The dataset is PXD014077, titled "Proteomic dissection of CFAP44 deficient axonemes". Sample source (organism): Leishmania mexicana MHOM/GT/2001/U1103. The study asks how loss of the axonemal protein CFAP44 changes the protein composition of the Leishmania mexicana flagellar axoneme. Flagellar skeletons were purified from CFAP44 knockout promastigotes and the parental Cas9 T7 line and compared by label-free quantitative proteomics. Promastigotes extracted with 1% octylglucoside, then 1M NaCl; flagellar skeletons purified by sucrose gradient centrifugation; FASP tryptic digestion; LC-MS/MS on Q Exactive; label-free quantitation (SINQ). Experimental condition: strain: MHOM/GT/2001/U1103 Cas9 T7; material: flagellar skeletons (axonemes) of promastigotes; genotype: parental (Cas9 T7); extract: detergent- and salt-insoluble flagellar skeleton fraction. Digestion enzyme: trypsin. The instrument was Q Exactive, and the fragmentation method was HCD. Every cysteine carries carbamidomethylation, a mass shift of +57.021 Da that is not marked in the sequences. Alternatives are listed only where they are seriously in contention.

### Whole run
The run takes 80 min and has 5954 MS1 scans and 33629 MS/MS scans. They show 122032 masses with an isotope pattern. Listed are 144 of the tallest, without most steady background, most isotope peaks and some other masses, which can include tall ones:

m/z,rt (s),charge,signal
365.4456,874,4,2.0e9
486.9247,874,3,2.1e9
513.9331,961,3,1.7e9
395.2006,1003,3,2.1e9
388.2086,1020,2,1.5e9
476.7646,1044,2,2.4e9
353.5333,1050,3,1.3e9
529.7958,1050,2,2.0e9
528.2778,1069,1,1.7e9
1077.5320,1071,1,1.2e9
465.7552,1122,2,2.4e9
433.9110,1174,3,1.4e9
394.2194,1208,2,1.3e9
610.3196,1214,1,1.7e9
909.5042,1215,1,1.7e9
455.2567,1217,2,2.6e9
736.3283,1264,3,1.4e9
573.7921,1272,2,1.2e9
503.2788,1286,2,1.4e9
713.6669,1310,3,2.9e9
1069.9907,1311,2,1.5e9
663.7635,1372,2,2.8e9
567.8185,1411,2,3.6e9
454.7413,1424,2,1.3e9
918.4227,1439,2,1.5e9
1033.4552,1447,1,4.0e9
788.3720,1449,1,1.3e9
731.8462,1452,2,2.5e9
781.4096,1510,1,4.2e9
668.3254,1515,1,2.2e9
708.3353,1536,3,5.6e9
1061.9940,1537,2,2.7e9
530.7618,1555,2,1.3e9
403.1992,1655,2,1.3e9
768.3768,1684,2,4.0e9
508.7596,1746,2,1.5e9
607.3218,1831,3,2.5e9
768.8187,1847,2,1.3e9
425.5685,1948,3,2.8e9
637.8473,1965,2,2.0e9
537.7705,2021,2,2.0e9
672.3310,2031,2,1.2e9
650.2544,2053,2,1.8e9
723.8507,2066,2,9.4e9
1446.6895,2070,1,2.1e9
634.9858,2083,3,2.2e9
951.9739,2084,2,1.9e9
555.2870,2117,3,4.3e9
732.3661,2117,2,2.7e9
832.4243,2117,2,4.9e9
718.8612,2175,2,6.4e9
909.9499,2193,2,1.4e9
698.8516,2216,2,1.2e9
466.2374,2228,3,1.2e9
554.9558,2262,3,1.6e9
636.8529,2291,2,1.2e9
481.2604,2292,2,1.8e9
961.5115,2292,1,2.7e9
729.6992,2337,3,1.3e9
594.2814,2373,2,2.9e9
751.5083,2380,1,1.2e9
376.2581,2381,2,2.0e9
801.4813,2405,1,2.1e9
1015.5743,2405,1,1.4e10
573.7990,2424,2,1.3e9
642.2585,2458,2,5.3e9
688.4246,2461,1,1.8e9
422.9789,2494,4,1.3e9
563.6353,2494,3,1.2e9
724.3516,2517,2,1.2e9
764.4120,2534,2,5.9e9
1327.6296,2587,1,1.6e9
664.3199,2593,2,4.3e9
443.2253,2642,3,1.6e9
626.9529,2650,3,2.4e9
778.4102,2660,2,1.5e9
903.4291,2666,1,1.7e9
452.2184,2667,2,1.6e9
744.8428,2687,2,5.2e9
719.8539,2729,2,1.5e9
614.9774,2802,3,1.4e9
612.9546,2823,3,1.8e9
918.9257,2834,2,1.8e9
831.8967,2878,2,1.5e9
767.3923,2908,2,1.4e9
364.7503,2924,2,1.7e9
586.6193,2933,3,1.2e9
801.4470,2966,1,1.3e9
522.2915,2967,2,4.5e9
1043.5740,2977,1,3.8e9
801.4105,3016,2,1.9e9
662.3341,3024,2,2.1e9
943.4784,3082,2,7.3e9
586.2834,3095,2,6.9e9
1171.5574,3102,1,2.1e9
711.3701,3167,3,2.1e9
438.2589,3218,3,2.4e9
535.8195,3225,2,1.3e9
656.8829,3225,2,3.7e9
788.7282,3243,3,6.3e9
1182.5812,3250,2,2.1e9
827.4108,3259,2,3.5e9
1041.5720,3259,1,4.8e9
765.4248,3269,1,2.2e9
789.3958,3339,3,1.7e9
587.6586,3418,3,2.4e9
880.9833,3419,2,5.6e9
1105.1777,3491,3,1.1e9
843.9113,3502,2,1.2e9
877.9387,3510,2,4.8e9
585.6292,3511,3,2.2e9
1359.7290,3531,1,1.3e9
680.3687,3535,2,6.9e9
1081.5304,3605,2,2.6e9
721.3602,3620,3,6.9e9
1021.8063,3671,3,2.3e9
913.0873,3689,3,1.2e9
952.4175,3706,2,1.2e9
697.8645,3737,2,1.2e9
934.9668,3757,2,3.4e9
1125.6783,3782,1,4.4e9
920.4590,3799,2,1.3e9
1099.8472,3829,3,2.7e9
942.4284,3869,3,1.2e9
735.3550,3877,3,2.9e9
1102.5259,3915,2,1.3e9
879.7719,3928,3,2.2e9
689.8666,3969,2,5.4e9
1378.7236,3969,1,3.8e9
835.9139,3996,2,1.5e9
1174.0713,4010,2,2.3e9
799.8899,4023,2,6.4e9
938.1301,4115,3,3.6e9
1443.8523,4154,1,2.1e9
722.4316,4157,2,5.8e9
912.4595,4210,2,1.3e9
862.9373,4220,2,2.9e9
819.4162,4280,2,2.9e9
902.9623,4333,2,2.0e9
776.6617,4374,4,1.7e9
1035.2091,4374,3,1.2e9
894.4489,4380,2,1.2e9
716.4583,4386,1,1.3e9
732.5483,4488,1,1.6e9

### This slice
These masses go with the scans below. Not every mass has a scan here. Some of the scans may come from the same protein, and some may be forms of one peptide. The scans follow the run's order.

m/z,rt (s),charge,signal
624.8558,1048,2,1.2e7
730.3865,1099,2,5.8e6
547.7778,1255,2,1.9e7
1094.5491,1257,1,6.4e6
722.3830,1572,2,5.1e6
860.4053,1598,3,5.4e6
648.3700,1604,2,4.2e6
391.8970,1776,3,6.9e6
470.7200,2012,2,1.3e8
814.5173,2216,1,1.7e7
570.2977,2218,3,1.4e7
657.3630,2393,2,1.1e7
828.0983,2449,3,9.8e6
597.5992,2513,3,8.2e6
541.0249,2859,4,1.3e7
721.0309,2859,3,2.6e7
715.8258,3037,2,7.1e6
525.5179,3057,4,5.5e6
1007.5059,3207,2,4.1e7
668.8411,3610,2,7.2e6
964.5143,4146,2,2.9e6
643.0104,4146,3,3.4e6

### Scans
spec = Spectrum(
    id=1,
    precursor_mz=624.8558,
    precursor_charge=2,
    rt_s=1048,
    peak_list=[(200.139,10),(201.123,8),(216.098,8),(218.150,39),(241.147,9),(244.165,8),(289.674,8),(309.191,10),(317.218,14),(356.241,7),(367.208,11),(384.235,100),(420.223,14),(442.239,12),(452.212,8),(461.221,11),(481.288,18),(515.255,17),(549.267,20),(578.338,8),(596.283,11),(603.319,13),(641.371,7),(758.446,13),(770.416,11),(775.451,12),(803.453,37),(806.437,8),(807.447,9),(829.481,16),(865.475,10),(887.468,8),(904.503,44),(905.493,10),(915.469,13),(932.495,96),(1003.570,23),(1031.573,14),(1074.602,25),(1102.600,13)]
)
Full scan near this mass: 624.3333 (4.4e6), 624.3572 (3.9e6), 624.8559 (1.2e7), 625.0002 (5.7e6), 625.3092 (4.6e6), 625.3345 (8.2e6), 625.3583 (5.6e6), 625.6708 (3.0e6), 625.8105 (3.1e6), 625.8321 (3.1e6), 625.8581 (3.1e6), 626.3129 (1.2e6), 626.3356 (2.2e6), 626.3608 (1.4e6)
Best hit: RVQPPPQEVAK - high, 99%
Source protein: RRP12 HEAT domain-containing protein (LMXM_32_2530, E9B492)
Matched peaks: 384.235 = b3, 932.495 = b8, 904.503 = a8, 218.150 = y2, 803.453 = b7, 1074.602 = y10-H2O, 549.267 = int. PPPQE, 481.288 = b4, 317.218 = y3, 420.223 = int. QPPP, 915.469 = b8-NH3, 1102.600 = b10, 775.451 = a7, 367.208 = b3-NH3, 200.139 = y2-H2O, 865.475 = y8, 289.674 = b5²⁺, 452.212 = int. PPQE, 201.123 = y2-NH3, 578.338 = b5, 356.241 = a3

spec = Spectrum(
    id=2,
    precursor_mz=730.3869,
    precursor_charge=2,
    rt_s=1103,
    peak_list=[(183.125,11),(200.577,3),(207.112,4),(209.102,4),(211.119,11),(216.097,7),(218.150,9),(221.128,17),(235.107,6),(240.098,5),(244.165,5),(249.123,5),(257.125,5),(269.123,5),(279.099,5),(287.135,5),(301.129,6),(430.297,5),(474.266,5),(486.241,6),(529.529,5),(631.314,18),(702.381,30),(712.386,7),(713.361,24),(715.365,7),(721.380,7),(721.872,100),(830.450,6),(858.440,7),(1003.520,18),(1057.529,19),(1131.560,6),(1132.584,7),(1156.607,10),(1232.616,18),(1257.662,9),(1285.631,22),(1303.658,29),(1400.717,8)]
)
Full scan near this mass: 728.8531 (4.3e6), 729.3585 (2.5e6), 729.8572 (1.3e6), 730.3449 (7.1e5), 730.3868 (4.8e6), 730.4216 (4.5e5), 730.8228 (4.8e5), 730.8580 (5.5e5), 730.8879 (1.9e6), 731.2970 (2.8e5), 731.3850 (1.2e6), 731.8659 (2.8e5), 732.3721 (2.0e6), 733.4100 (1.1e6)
Best hit: RATQSSVQQAVER - high, 99%
Source protein: Uncharacterized protein (LMXM_30_2990, E9B299)
Matched peaks: 721.872 = prec-NH3²⁺, 1303.658 = y12, 713.361 = b7-NH3, 1285.631 = b12, 1057.529 = b10, 631.314 = b6, 1003.520 = y9, 1232.616 = y11, 211.119 = b2-NH3, 1156.607 = b11, 858.440 = b8, 216.097 = int. QS, 721.380 = prec-H2O²⁺, 830.450 = a8, 1131.560 = y10, 474.266 = y4, 257.125 = int. QQ, 287.135 = y2-NH3

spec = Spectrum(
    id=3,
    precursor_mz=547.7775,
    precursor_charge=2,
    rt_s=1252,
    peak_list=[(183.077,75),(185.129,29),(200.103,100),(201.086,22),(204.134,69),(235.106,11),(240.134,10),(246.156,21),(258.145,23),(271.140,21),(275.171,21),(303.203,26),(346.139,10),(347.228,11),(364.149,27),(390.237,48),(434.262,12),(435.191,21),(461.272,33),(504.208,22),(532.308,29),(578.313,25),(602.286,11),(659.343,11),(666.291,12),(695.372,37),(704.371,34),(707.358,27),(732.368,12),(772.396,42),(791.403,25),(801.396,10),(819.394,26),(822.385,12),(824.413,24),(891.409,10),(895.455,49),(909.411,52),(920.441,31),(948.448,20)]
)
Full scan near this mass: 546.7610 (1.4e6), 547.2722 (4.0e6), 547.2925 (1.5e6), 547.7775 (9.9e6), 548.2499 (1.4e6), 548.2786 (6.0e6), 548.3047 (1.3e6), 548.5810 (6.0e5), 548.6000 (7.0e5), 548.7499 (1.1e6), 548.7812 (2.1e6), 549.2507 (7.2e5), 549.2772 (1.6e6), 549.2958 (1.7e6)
Best hit: AQAEYAASVGK - high, 99%
Source protein: RRP12 HEAT domain-containing protein (LMXM_32_2530, E9B492)
Matched peaks: 200.103 = b2, 183.077 = b2-NH3, 204.134 = y2, 895.455 = y9, 390.237 = y4, 695.372 = y7, 461.272 = y5, 920.441 = a10, 532.308 = y6, 364.149 = int. AEY, 303.203 = y3, 824.413 = y8, 258.145 = y6-NH3²⁺, 201.086 = int. AE, 435.191 = int. AEYA, 271.140 = b3, 948.448 = b10, 235.106 = int. YA, 346.139 = int. AEY-H2O

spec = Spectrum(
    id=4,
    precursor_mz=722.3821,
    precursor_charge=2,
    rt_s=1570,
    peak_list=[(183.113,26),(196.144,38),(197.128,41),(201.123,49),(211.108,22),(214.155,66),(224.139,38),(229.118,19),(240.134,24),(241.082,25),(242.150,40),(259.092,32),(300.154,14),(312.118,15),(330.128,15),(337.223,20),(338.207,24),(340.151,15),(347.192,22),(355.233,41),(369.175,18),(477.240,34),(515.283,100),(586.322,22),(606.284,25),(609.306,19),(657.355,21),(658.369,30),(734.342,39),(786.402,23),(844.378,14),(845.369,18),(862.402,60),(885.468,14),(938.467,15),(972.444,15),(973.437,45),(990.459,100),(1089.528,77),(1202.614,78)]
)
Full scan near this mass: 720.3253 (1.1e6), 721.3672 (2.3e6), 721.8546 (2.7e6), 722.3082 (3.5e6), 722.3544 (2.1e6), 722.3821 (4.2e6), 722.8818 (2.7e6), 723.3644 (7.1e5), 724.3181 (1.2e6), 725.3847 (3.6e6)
Best hit: QLLVQQQEQSSR - high, 99%
Source protein: Uncharacterized protein (LMXM_30_2990, E9B299)
Matched peaks: 990.459 = y8, 1202.614 = y10, 1089.528 = y9, 214.155 = a2, 862.402 = y7, 973.437 = y8-NH3, 355.233 = b3, 242.150 = b2, 734.342 = y6, 224.139 = b2-H2O, 477.240 = y4, 606.284 = y5, 338.207 = b3-NH3, 337.223 = b3-H2O, 845.369 = y7-NH3, 972.444 = y8-H2O
Likely interfering peptide: EVEEAVEAAPAAEK, charge 2, m/z 721.85; its peaks: 229.118 = b2, 347.192 = y3, 515.283 = y5, 586.322 = y6, 657.355 = y7, 786.402 = y8, 885.468 = y9

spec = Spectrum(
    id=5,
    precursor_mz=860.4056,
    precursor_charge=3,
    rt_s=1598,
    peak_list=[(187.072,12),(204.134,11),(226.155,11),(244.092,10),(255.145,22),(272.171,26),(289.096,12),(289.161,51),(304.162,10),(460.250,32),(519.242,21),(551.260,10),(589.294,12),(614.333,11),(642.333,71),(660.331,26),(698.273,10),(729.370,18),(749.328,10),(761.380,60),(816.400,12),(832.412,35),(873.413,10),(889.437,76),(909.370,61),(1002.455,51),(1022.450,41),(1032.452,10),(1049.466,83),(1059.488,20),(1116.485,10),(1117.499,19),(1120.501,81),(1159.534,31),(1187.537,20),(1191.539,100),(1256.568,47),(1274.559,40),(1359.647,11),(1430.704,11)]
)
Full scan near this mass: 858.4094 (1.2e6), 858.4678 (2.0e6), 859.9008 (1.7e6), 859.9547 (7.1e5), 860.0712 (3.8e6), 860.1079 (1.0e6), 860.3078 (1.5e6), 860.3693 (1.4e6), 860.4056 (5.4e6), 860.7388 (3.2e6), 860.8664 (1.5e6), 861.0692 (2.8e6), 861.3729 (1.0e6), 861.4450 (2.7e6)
Best hit: RSNQGVSSGEGGASIAACGATAESTPR picked at isotope +1 - high, 99%
Source protein: Uncharacterized protein (LMXM_30_2990, E9B299)
Matched peaks: 1191.539 = y12, 1049.466 = y10, 1120.501 = y11, 889.437 = y9, 642.333 = b6, 761.380 = y7, 1002.455 = b10, 1256.568 = b14-H2O, 1274.559 = b14, 832.412 = y8, 460.250 = y4, 1159.534 = y25-NH3²⁺, 272.171 = y2, 660.331 = y6, 255.145 = y2-NH3, 1059.488 = b11, 1187.537 = b13, 729.370 = b7, 187.072 = int. GE, 589.294 = y5, 816.400 = b8, 289.096 = int. ACG, 614.333 = a6, 873.413 = b9, 244.092 = int. GEG, 1116.485 = b12, 1032.452 = y10-NH3

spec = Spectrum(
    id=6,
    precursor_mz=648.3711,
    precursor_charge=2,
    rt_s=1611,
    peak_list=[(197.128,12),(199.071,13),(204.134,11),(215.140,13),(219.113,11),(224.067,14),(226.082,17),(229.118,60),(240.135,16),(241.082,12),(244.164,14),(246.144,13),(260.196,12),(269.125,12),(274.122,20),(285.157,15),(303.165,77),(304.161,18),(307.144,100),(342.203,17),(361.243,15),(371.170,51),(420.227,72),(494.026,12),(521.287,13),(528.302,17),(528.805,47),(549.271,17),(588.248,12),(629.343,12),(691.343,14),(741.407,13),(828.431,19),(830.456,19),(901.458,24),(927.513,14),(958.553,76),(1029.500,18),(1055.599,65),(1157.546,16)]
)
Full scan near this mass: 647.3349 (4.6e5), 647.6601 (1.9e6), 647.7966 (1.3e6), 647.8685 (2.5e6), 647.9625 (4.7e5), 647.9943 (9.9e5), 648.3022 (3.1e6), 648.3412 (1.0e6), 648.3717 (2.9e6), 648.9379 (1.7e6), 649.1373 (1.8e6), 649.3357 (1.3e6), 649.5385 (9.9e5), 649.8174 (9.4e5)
Best hit: not identified

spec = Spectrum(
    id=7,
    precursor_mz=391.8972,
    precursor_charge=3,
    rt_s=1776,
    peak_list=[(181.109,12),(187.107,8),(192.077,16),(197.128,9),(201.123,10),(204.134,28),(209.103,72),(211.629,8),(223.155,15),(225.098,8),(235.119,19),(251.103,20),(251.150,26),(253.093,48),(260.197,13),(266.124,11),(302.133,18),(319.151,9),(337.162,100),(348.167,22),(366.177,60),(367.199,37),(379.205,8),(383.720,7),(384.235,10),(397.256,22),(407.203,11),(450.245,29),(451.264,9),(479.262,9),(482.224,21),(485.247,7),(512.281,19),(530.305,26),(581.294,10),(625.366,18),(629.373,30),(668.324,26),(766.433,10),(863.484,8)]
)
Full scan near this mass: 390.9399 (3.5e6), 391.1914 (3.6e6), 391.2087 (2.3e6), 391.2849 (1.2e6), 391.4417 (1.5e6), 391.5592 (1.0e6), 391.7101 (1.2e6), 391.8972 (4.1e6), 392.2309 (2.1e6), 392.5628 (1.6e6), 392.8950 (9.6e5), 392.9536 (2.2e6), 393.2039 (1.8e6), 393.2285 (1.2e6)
Best hit: AHQLVLDHLK - high, 99%
Source protein: Mevalonate kinase (LMXM_30_0560, E9B1K6)
Matched peaks: 337.162 = b3, 209.103 = b2, 366.177 = int. LDH, 450.245 = b4, 397.256 = y3, 512.281 = y4, 625.366 = y5, 260.197 = y2, 181.109 = a2, 319.151 = b3-H2O, 479.262 = int. LDHL
Likely interfering peptide: GAALPHVGAVQR, charge 3, m/z 392.56; its peaks: 530.305 = y5, 629.373 = y6, 766.433 = y7, 863.484 = y8

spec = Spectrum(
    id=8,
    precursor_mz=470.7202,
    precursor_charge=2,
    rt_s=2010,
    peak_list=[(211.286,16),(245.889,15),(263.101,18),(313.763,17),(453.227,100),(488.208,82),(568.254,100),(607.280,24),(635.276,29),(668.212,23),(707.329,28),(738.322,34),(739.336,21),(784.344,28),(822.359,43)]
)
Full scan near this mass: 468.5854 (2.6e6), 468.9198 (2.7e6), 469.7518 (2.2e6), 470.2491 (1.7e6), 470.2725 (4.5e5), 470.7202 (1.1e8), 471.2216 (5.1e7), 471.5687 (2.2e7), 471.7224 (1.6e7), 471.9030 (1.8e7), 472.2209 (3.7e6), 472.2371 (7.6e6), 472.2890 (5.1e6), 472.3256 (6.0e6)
Best hit: MLQDFMR - medium, 80%
Source protein: Uncharacterized protein (LMXM_31_3330, E9B3B6), if the peptide is right
Matched peaks: 568.254 = y4, 453.227 = y3, 488.208 = b4, 635.276 = b5, 263.101 = int. DF

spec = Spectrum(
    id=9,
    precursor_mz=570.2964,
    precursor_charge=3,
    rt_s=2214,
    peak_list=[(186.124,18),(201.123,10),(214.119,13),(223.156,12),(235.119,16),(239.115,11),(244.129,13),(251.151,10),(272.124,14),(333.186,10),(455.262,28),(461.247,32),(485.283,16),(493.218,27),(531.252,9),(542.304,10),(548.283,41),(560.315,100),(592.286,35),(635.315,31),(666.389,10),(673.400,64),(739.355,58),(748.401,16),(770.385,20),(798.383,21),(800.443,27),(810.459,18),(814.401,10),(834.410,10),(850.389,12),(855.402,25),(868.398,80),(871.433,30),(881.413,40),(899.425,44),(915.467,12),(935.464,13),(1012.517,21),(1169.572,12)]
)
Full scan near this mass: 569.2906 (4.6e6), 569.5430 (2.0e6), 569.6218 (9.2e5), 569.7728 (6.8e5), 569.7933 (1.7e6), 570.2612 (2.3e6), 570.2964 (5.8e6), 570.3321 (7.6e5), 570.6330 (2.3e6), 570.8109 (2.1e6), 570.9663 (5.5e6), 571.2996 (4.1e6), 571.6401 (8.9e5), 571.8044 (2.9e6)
Best hit: RLYDSYTHIVSQAR - high, 99%
Source protein: Mevalonate kinase (LMXM_30_0560, E9B1K6)
Matched peaks: 560.315 = y5, 673.400 = y6, 899.425 = b7, 548.283 = b4, 881.413 = b7-H2O, 461.247 = y4, 635.315 = b5, 871.433 = a7, 798.383 = b6, 770.385 = a6, 810.459 = y7, 223.156 = int. HI-CO, 239.115 = int. TH, 251.151 = int. HI, 542.304 = y5-H2O, 531.252 = b4-NH3

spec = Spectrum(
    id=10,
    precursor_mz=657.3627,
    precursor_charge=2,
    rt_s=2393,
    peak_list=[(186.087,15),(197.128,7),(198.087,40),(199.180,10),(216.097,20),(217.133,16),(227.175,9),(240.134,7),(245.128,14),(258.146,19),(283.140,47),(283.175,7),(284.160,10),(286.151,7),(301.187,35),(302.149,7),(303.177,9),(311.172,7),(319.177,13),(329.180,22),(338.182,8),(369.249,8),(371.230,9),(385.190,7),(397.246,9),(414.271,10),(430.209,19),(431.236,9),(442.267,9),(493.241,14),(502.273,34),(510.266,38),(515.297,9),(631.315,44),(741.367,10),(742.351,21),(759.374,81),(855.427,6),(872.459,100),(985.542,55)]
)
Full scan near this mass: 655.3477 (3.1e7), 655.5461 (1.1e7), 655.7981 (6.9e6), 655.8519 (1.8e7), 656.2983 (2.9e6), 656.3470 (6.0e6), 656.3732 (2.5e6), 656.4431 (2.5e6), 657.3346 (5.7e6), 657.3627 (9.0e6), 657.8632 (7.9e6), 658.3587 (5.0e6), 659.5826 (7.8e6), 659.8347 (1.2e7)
Best hit: ASGLLLQEAQQR - high, 99%
Source protein: Uncharacterized protein (LMXM_30_2990, E9B299)
Matched peaks: 872.459 = y7, 759.374 = y6, 985.542 = y8, 631.315 = y5, 198.087 = b3-H2O, 301.187 = a4, 502.273 = y4, 329.180 = b4, 742.351 = y6-NH3, 216.097 = b3, 258.146 = int. SGL, 414.271 = a5, 199.180 = int. LL-CO, 741.367 = y6-H2O, 442.267 = b5, 431.236 = y3, 303.177 = y2, 227.175 = int. LL, 371.230 = int. SGLL, 240.134 = int. SGL-H2O, 311.172 = b4-H2O, 286.151 = y2-NH3, 855.427 = y7-NH3

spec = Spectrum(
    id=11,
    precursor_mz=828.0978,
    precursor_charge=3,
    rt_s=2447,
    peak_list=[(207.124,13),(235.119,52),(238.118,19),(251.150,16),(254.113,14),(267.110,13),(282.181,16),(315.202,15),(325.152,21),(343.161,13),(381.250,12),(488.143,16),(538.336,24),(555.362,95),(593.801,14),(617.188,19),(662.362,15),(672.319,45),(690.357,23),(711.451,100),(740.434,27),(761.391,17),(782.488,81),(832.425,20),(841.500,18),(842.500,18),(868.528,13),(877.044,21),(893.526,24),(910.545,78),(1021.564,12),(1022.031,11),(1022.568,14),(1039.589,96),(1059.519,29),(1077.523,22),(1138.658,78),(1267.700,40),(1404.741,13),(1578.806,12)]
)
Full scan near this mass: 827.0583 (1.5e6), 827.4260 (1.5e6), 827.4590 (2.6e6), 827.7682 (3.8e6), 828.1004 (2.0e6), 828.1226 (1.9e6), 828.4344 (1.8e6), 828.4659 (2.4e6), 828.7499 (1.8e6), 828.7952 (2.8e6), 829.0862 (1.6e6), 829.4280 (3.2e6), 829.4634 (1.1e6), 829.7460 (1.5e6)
Best hit: APSSPHLAAASSHEVEQAGVPLAVR picked at isotope +1 - high, 99%
Source protein: Uncharacterized protein (LMXM_30_2990, E9B299)
Matched peaks: 711.451 = y7, 1039.589 = y10, 555.362 = y5, 782.488 = y8, 1138.658 = y11, 910.545 = y9, 235.119 = int. PH, 672.319 = b14²⁺, 1267.700 = y12, 1059.519 = b12-H2O, 538.336 = y5-NH3, 893.526 = y9-NH3, 690.357 = b7, 1077.523 = b12, 325.152 = b4-H2O, 832.425 = b9, 238.118 = b3-H2O, 761.391 = b8, 282.181 = int. PLA, 251.150 = int. HL, 662.362 = a7, 1022.568 = y10-NH3, 267.110 = int. HE, 343.161 = b4, 207.124 = int. PH-CO, 381.250 = int. VPLA

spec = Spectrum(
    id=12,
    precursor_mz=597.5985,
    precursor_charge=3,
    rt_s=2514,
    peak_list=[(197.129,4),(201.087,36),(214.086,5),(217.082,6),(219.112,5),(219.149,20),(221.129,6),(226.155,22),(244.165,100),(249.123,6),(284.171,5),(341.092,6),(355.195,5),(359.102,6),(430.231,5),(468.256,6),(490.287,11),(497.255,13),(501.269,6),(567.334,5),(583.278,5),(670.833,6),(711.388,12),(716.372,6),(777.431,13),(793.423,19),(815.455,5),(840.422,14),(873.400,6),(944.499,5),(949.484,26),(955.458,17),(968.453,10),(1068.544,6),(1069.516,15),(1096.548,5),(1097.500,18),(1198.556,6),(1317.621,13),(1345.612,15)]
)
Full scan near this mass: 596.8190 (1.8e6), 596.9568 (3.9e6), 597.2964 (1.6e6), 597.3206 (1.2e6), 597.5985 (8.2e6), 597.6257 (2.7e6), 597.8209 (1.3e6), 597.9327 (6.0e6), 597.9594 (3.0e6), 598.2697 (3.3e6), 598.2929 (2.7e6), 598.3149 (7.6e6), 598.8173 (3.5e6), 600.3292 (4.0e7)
Best hit: QSCMSEIDELTGHQR - fairly high, 90%
Source protein: Uncharacterized protein (LMXM_30_2990, E9B299)
Matched peaks: 955.458 = y8, 840.422 = y7, 497.255 = y4, 711.388 = y6, 359.102 = b3-NH3, 1068.544 = y9

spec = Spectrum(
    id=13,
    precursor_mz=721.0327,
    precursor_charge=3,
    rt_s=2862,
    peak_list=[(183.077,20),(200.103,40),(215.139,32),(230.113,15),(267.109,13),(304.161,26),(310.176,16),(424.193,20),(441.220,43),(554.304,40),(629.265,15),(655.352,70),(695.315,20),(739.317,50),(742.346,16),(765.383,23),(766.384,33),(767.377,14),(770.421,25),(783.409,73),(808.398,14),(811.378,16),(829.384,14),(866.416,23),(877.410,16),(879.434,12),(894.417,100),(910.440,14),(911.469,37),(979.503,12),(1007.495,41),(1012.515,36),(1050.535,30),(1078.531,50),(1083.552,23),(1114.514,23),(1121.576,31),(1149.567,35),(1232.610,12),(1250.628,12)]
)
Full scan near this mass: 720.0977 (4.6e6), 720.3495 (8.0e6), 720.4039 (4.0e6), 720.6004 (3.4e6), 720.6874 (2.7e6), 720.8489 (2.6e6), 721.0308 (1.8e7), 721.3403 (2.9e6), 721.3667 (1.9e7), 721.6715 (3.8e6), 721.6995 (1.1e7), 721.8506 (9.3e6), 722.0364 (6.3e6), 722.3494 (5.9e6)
Best hit: AQFFRDELAATQQTLHER - high, 99%
Source protein: Uncharacterized protein (LMXM_30_2990, E9B299)
Matched peaks: 894.417 = b7, 783.409 = y6, 655.352 = y5, 1078.531 = b9, 441.220 = y3, 1007.495 = b8, 200.103 = b2, 554.304 = y4, 911.469 = y7, 1012.515 = y8, 1149.567 = b10, 766.384 = y6-NH3, 215.139 = int. TL, 1121.576 = a10, 1050.535 = a9, 304.161 = y2, 866.416 = a7, 1083.552 = y9, 424.193 = y3-NH3, 183.077 = b2-NH3, 230.113 = int. TQ, 267.109 = int. HE, 1232.610 = b11-H2O, 979.503 = a8

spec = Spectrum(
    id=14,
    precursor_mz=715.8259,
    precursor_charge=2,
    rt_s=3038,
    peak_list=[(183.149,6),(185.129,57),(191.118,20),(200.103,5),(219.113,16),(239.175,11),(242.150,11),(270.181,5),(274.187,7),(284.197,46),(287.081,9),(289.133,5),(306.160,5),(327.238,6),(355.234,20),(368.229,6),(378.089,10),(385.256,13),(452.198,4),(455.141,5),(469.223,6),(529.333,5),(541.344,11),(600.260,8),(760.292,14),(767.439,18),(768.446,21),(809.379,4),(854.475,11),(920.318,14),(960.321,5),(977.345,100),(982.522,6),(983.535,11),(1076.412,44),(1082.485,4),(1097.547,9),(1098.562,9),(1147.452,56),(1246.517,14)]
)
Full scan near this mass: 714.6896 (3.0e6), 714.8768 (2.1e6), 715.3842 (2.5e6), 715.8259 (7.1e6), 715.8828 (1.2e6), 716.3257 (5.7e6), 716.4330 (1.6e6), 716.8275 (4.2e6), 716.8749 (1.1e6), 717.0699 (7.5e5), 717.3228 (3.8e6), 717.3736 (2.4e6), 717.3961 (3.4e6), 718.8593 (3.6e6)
Best hit: ALVAVGCCMYMR - high, 99%
Source protein: RRP12 HEAT domain-containing protein (LMXM_32_2530, E9B492)
Matched peaks: 977.345 = y7, 185.129 = b2, 1147.452 = y9, 284.197 = b3, 1076.412 = y8, 355.234 = b4, 920.318 = y6, 760.292 = y5, 1246.517 = y10, 378.089 = int. GCC, 600.260 = y4, 469.223 = y3, 327.238 = a4, 306.160 = y2, 960.321 = y7-NH3, 289.133 = y2-NH3, 455.141 = int. CMY, 270.181 = int. VAV, 452.198 = y3-NH3
Likely interfering peptide: AFLDQSPEGVPLR, charge 2, m/z 714.88; its peaks: 219.113 = b2, 385.256 = y3, 541.344 = y5, 767.439 = y7, 854.475 = y8

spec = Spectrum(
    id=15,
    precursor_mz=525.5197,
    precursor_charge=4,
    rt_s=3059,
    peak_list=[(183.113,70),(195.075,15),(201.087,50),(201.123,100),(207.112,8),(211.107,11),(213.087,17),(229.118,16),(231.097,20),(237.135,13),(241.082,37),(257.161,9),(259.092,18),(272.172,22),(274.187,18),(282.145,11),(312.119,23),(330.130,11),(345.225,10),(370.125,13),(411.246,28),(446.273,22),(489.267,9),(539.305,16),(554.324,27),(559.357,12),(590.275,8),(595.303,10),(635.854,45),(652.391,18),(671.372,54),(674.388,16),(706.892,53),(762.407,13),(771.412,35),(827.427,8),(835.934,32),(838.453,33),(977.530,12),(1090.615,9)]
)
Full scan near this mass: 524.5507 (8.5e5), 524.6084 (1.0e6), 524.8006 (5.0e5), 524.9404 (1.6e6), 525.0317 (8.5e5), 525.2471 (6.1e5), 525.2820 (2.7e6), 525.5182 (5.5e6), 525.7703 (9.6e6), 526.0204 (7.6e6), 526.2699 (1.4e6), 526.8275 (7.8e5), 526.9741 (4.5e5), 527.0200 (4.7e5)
Best hit: EVAEEEAAYLRGELQHVR - high, 99%
Source protein: Uncharacterized protein (LMXM_30_2990, E9B299)
Matched peaks: 201.123 = a2, 671.372 = y11²⁺, 706.892 = y12²⁺, 201.087 = int. AE, 635.854 = y10²⁺, 241.082 = int. EE-H2O, 771.412 = y13²⁺, 838.453 = y7, 835.934 = y14²⁺, 411.246 = y3, 554.324 = y9²⁺, 312.119 = int. AEE-H2O, 231.097 = int. EE-CO, 259.092 = int. EE, 652.391 = y5, 274.187 = y2, 539.305 = y4, 229.118 = b2, 237.135 = int. HV, 762.407 = y13-H2O²⁺, 977.530 = y8-NH3, 330.130 = int. AEE, 282.145 = b3-H2O, 211.107 = b2-H2O, 257.161 = y2-NH3, 1090.615 = y9-NH3, 489.267 = y8-NH3²⁺, 827.427 = y14-NH3²⁺

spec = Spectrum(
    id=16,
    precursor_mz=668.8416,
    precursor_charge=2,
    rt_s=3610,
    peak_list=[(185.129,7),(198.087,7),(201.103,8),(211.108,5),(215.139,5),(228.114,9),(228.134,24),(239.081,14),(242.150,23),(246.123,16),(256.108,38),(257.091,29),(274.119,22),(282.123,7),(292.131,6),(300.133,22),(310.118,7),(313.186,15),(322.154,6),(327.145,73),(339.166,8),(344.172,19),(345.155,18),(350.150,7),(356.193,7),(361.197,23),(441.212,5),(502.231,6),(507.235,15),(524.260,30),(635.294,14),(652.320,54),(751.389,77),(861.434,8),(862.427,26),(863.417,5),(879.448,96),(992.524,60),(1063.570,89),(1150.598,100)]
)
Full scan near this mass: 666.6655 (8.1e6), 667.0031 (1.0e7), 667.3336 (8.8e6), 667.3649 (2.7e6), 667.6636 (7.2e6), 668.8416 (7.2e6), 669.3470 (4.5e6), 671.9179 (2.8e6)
Best hit: WSALQVQYWR - high, 99%
Source protein: RRP12 HEAT domain-containing protein (LMXM_32_2530, E9B492)
Matched peaks: 1150.598 = y9, 879.448 = y6, 1063.570 = y8, 751.389 = y5, 327.145 = b3-H2O, 992.524 = y7, 652.320 = y4, 256.108 = b2-H2O, 524.260 = y3, 862.427 = y6-NH3, 228.134 = int. QV, 242.150 = int. LQ, 361.197 = y2, 274.119 = b2, 344.172 = y2-NH3, 345.155 = b3, 246.123 = a2, 507.235 = y3-NH3, 313.186 = int. ALQ, 635.294 = y4-NH3, 356.193 = int. QVQ, 350.150 = int. YW, 185.129 = int. AL, 292.131 = int. QY, 322.154 = int. YW-CO

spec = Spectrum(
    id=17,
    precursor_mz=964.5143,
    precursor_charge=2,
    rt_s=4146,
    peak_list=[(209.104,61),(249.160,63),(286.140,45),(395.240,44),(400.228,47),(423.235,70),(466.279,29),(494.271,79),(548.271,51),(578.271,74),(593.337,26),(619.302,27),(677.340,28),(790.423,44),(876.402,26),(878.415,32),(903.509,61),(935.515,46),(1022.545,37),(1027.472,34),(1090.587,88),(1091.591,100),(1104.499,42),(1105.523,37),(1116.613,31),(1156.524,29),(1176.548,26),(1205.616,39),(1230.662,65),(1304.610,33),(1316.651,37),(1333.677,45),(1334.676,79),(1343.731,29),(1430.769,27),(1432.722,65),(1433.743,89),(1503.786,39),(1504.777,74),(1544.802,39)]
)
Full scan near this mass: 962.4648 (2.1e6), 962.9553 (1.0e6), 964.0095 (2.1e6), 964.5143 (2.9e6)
Best hit: ATLHAVQDGLTSAIEMLR picked at isotope +2 - fairly high, 90%
Source protein: RRP12 HEAT domain-containing protein (LMXM_32_2530, E9B492)
Matched peaks: 1091.591 = y10 isotope, 1090.587 = y10, 494.271 = b5, 1334.676 = y12 isotope, 1504.777 = y14 isotope, 423.235 = b4, 1432.722 = y13, 286.140 = int. DGL, 1333.677 = y12, 395.240 = a4, 1205.616 = y11, 1503.786 = y14, 1316.651 = y12-NH3, 466.279 = a5, 593.337 = b6

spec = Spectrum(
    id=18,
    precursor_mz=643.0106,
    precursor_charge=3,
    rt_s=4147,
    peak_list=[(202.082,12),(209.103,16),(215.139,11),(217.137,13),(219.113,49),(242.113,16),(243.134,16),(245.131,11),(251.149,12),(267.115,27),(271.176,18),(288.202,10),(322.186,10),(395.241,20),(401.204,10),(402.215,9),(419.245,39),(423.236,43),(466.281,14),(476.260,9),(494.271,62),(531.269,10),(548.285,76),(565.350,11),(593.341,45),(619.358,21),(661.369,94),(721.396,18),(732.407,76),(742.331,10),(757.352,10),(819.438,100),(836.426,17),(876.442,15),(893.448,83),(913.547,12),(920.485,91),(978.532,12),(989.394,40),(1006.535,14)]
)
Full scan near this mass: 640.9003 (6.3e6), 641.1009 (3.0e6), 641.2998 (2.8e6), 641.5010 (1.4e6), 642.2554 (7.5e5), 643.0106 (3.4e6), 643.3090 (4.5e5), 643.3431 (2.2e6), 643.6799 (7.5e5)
Best hit: ATLHAVQDGLTSAIEMLR picked at isotope +1 - high, 99%
Source protein: RRP12 HEAT domain-containing protein (LMXM_32_2530, E9B492)
Matched peaks: 819.438 = y7, 661.369 = y5, 920.485 = y8, 893.448 = b9, 548.285 = y4, 732.407 = y6, 494.271 = b5, 593.341 = b6, 423.236 = b4, 419.245 = y3, 395.241 = a4, 271.176 = y2-NH3, 721.396 = b7, 836.426 = b8, 243.134 = int. IE, 209.103 = int. HA, 876.442 = b17²⁺, 1006.535 = b10, 217.137 = int. ML-CO, 251.149 = int. LH, 978.532 = a10, 215.139 = int. TL, 245.131 = int. ML, 288.202 = y2, 322.186 = y5-H2O²⁺, 401.204 = int. SAIE, 402.215 = y3-NH3, 476.260 = b5-H2O

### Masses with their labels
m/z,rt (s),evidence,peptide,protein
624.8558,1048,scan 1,RVQPPPQEVAK,RRP12 HEAT domain-containing protein (E9B492)
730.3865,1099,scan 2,RATQSSVQQAVER,Uncharacterized protein (E9B299)
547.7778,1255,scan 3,AQAEYAASVGK,RRP12 HEAT domain-containing protein (E9B492)
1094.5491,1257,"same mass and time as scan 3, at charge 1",AQAEYAASVGK,RRP12 HEAT domain-containing protein (E9B492)
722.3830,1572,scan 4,QLLVQQQEQSSR,Uncharacterized protein (E9B299)
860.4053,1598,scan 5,RSNQGVSSGEGGASIAACGATAESTPR picked at isotope +1,Uncharacterized protein (E9B299)
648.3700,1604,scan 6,unknown,-
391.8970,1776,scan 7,AHQLVLDHLK,Mevalonate kinase (E9B1K6)
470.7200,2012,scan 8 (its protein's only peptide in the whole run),MLQDFMR (uncertain),"Uncharacterized protein (E9B3B6), if the peptide is right (rests on one peptide)"
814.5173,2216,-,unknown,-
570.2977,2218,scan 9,RLYDSYTHIVSQAR,Mevalonate kinase (E9B1K6)
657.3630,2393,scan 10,ASGLLLQEAQQR,Uncharacterized protein (E9B299)
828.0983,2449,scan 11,APSSPHLAAASSHEVEQAGVPLAVR picked at isotope +1,Uncharacterized protein (E9B299)
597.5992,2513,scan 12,QSCMSEIDELTGHQR,Uncharacterized protein (E9B299)
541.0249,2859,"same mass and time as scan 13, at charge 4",AQFFRDELAATQQTLHER,Uncharacterized protein (E9B299)
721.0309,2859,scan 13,AQFFRDELAATQQTLHER,Uncharacterized protein (E9B299)
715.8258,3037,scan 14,ALVAVGCCMYMR,RRP12 HEAT domain-containing protein (E9B492)
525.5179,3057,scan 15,EVAEEEAAYLRGELQHVR,Uncharacterized protein (E9B299)
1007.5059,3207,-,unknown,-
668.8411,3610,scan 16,WSALQVQYWR,RRP12 HEAT domain-containing protein (E9B492)
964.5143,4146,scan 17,ATLHAVQDGLTSAIEMLR picked at isotope +2,RRP12 HEAT domain-containing protein (E9B492)
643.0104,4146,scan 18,ATLHAVQDGLTSAIEMLR picked at isotope +1,RRP12 HEAT domain-containing protein (E9B492)

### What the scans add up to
- Scans 1, 3, 14, 16, 17 and 18: 5 peptides of RRP12 HEAT domain-containing protein (LMXM_32_2530, E9B492). These scans cover residues 79-96, 339-360, 410-421 and 504-513 of its 1292 residues.
- Scans 2, 4, 5, 10, 11, 12, 13 and 15: 8 peptides of Uncharacterized protein (LMXM_30_2990, E9B299). These scans cover residues 243-260, 508-519, 592-603, 905-922, 1134-1158, 1575-1589, 1600-1612 and 1792-1818 of its 1911 residues.
- Scans 7 and 9: 2 peptides of Mevalonate kinase (LMXM_30_0560, E9B1K6). These scans cover residues 101-110 and 241-254 of its 352 residues.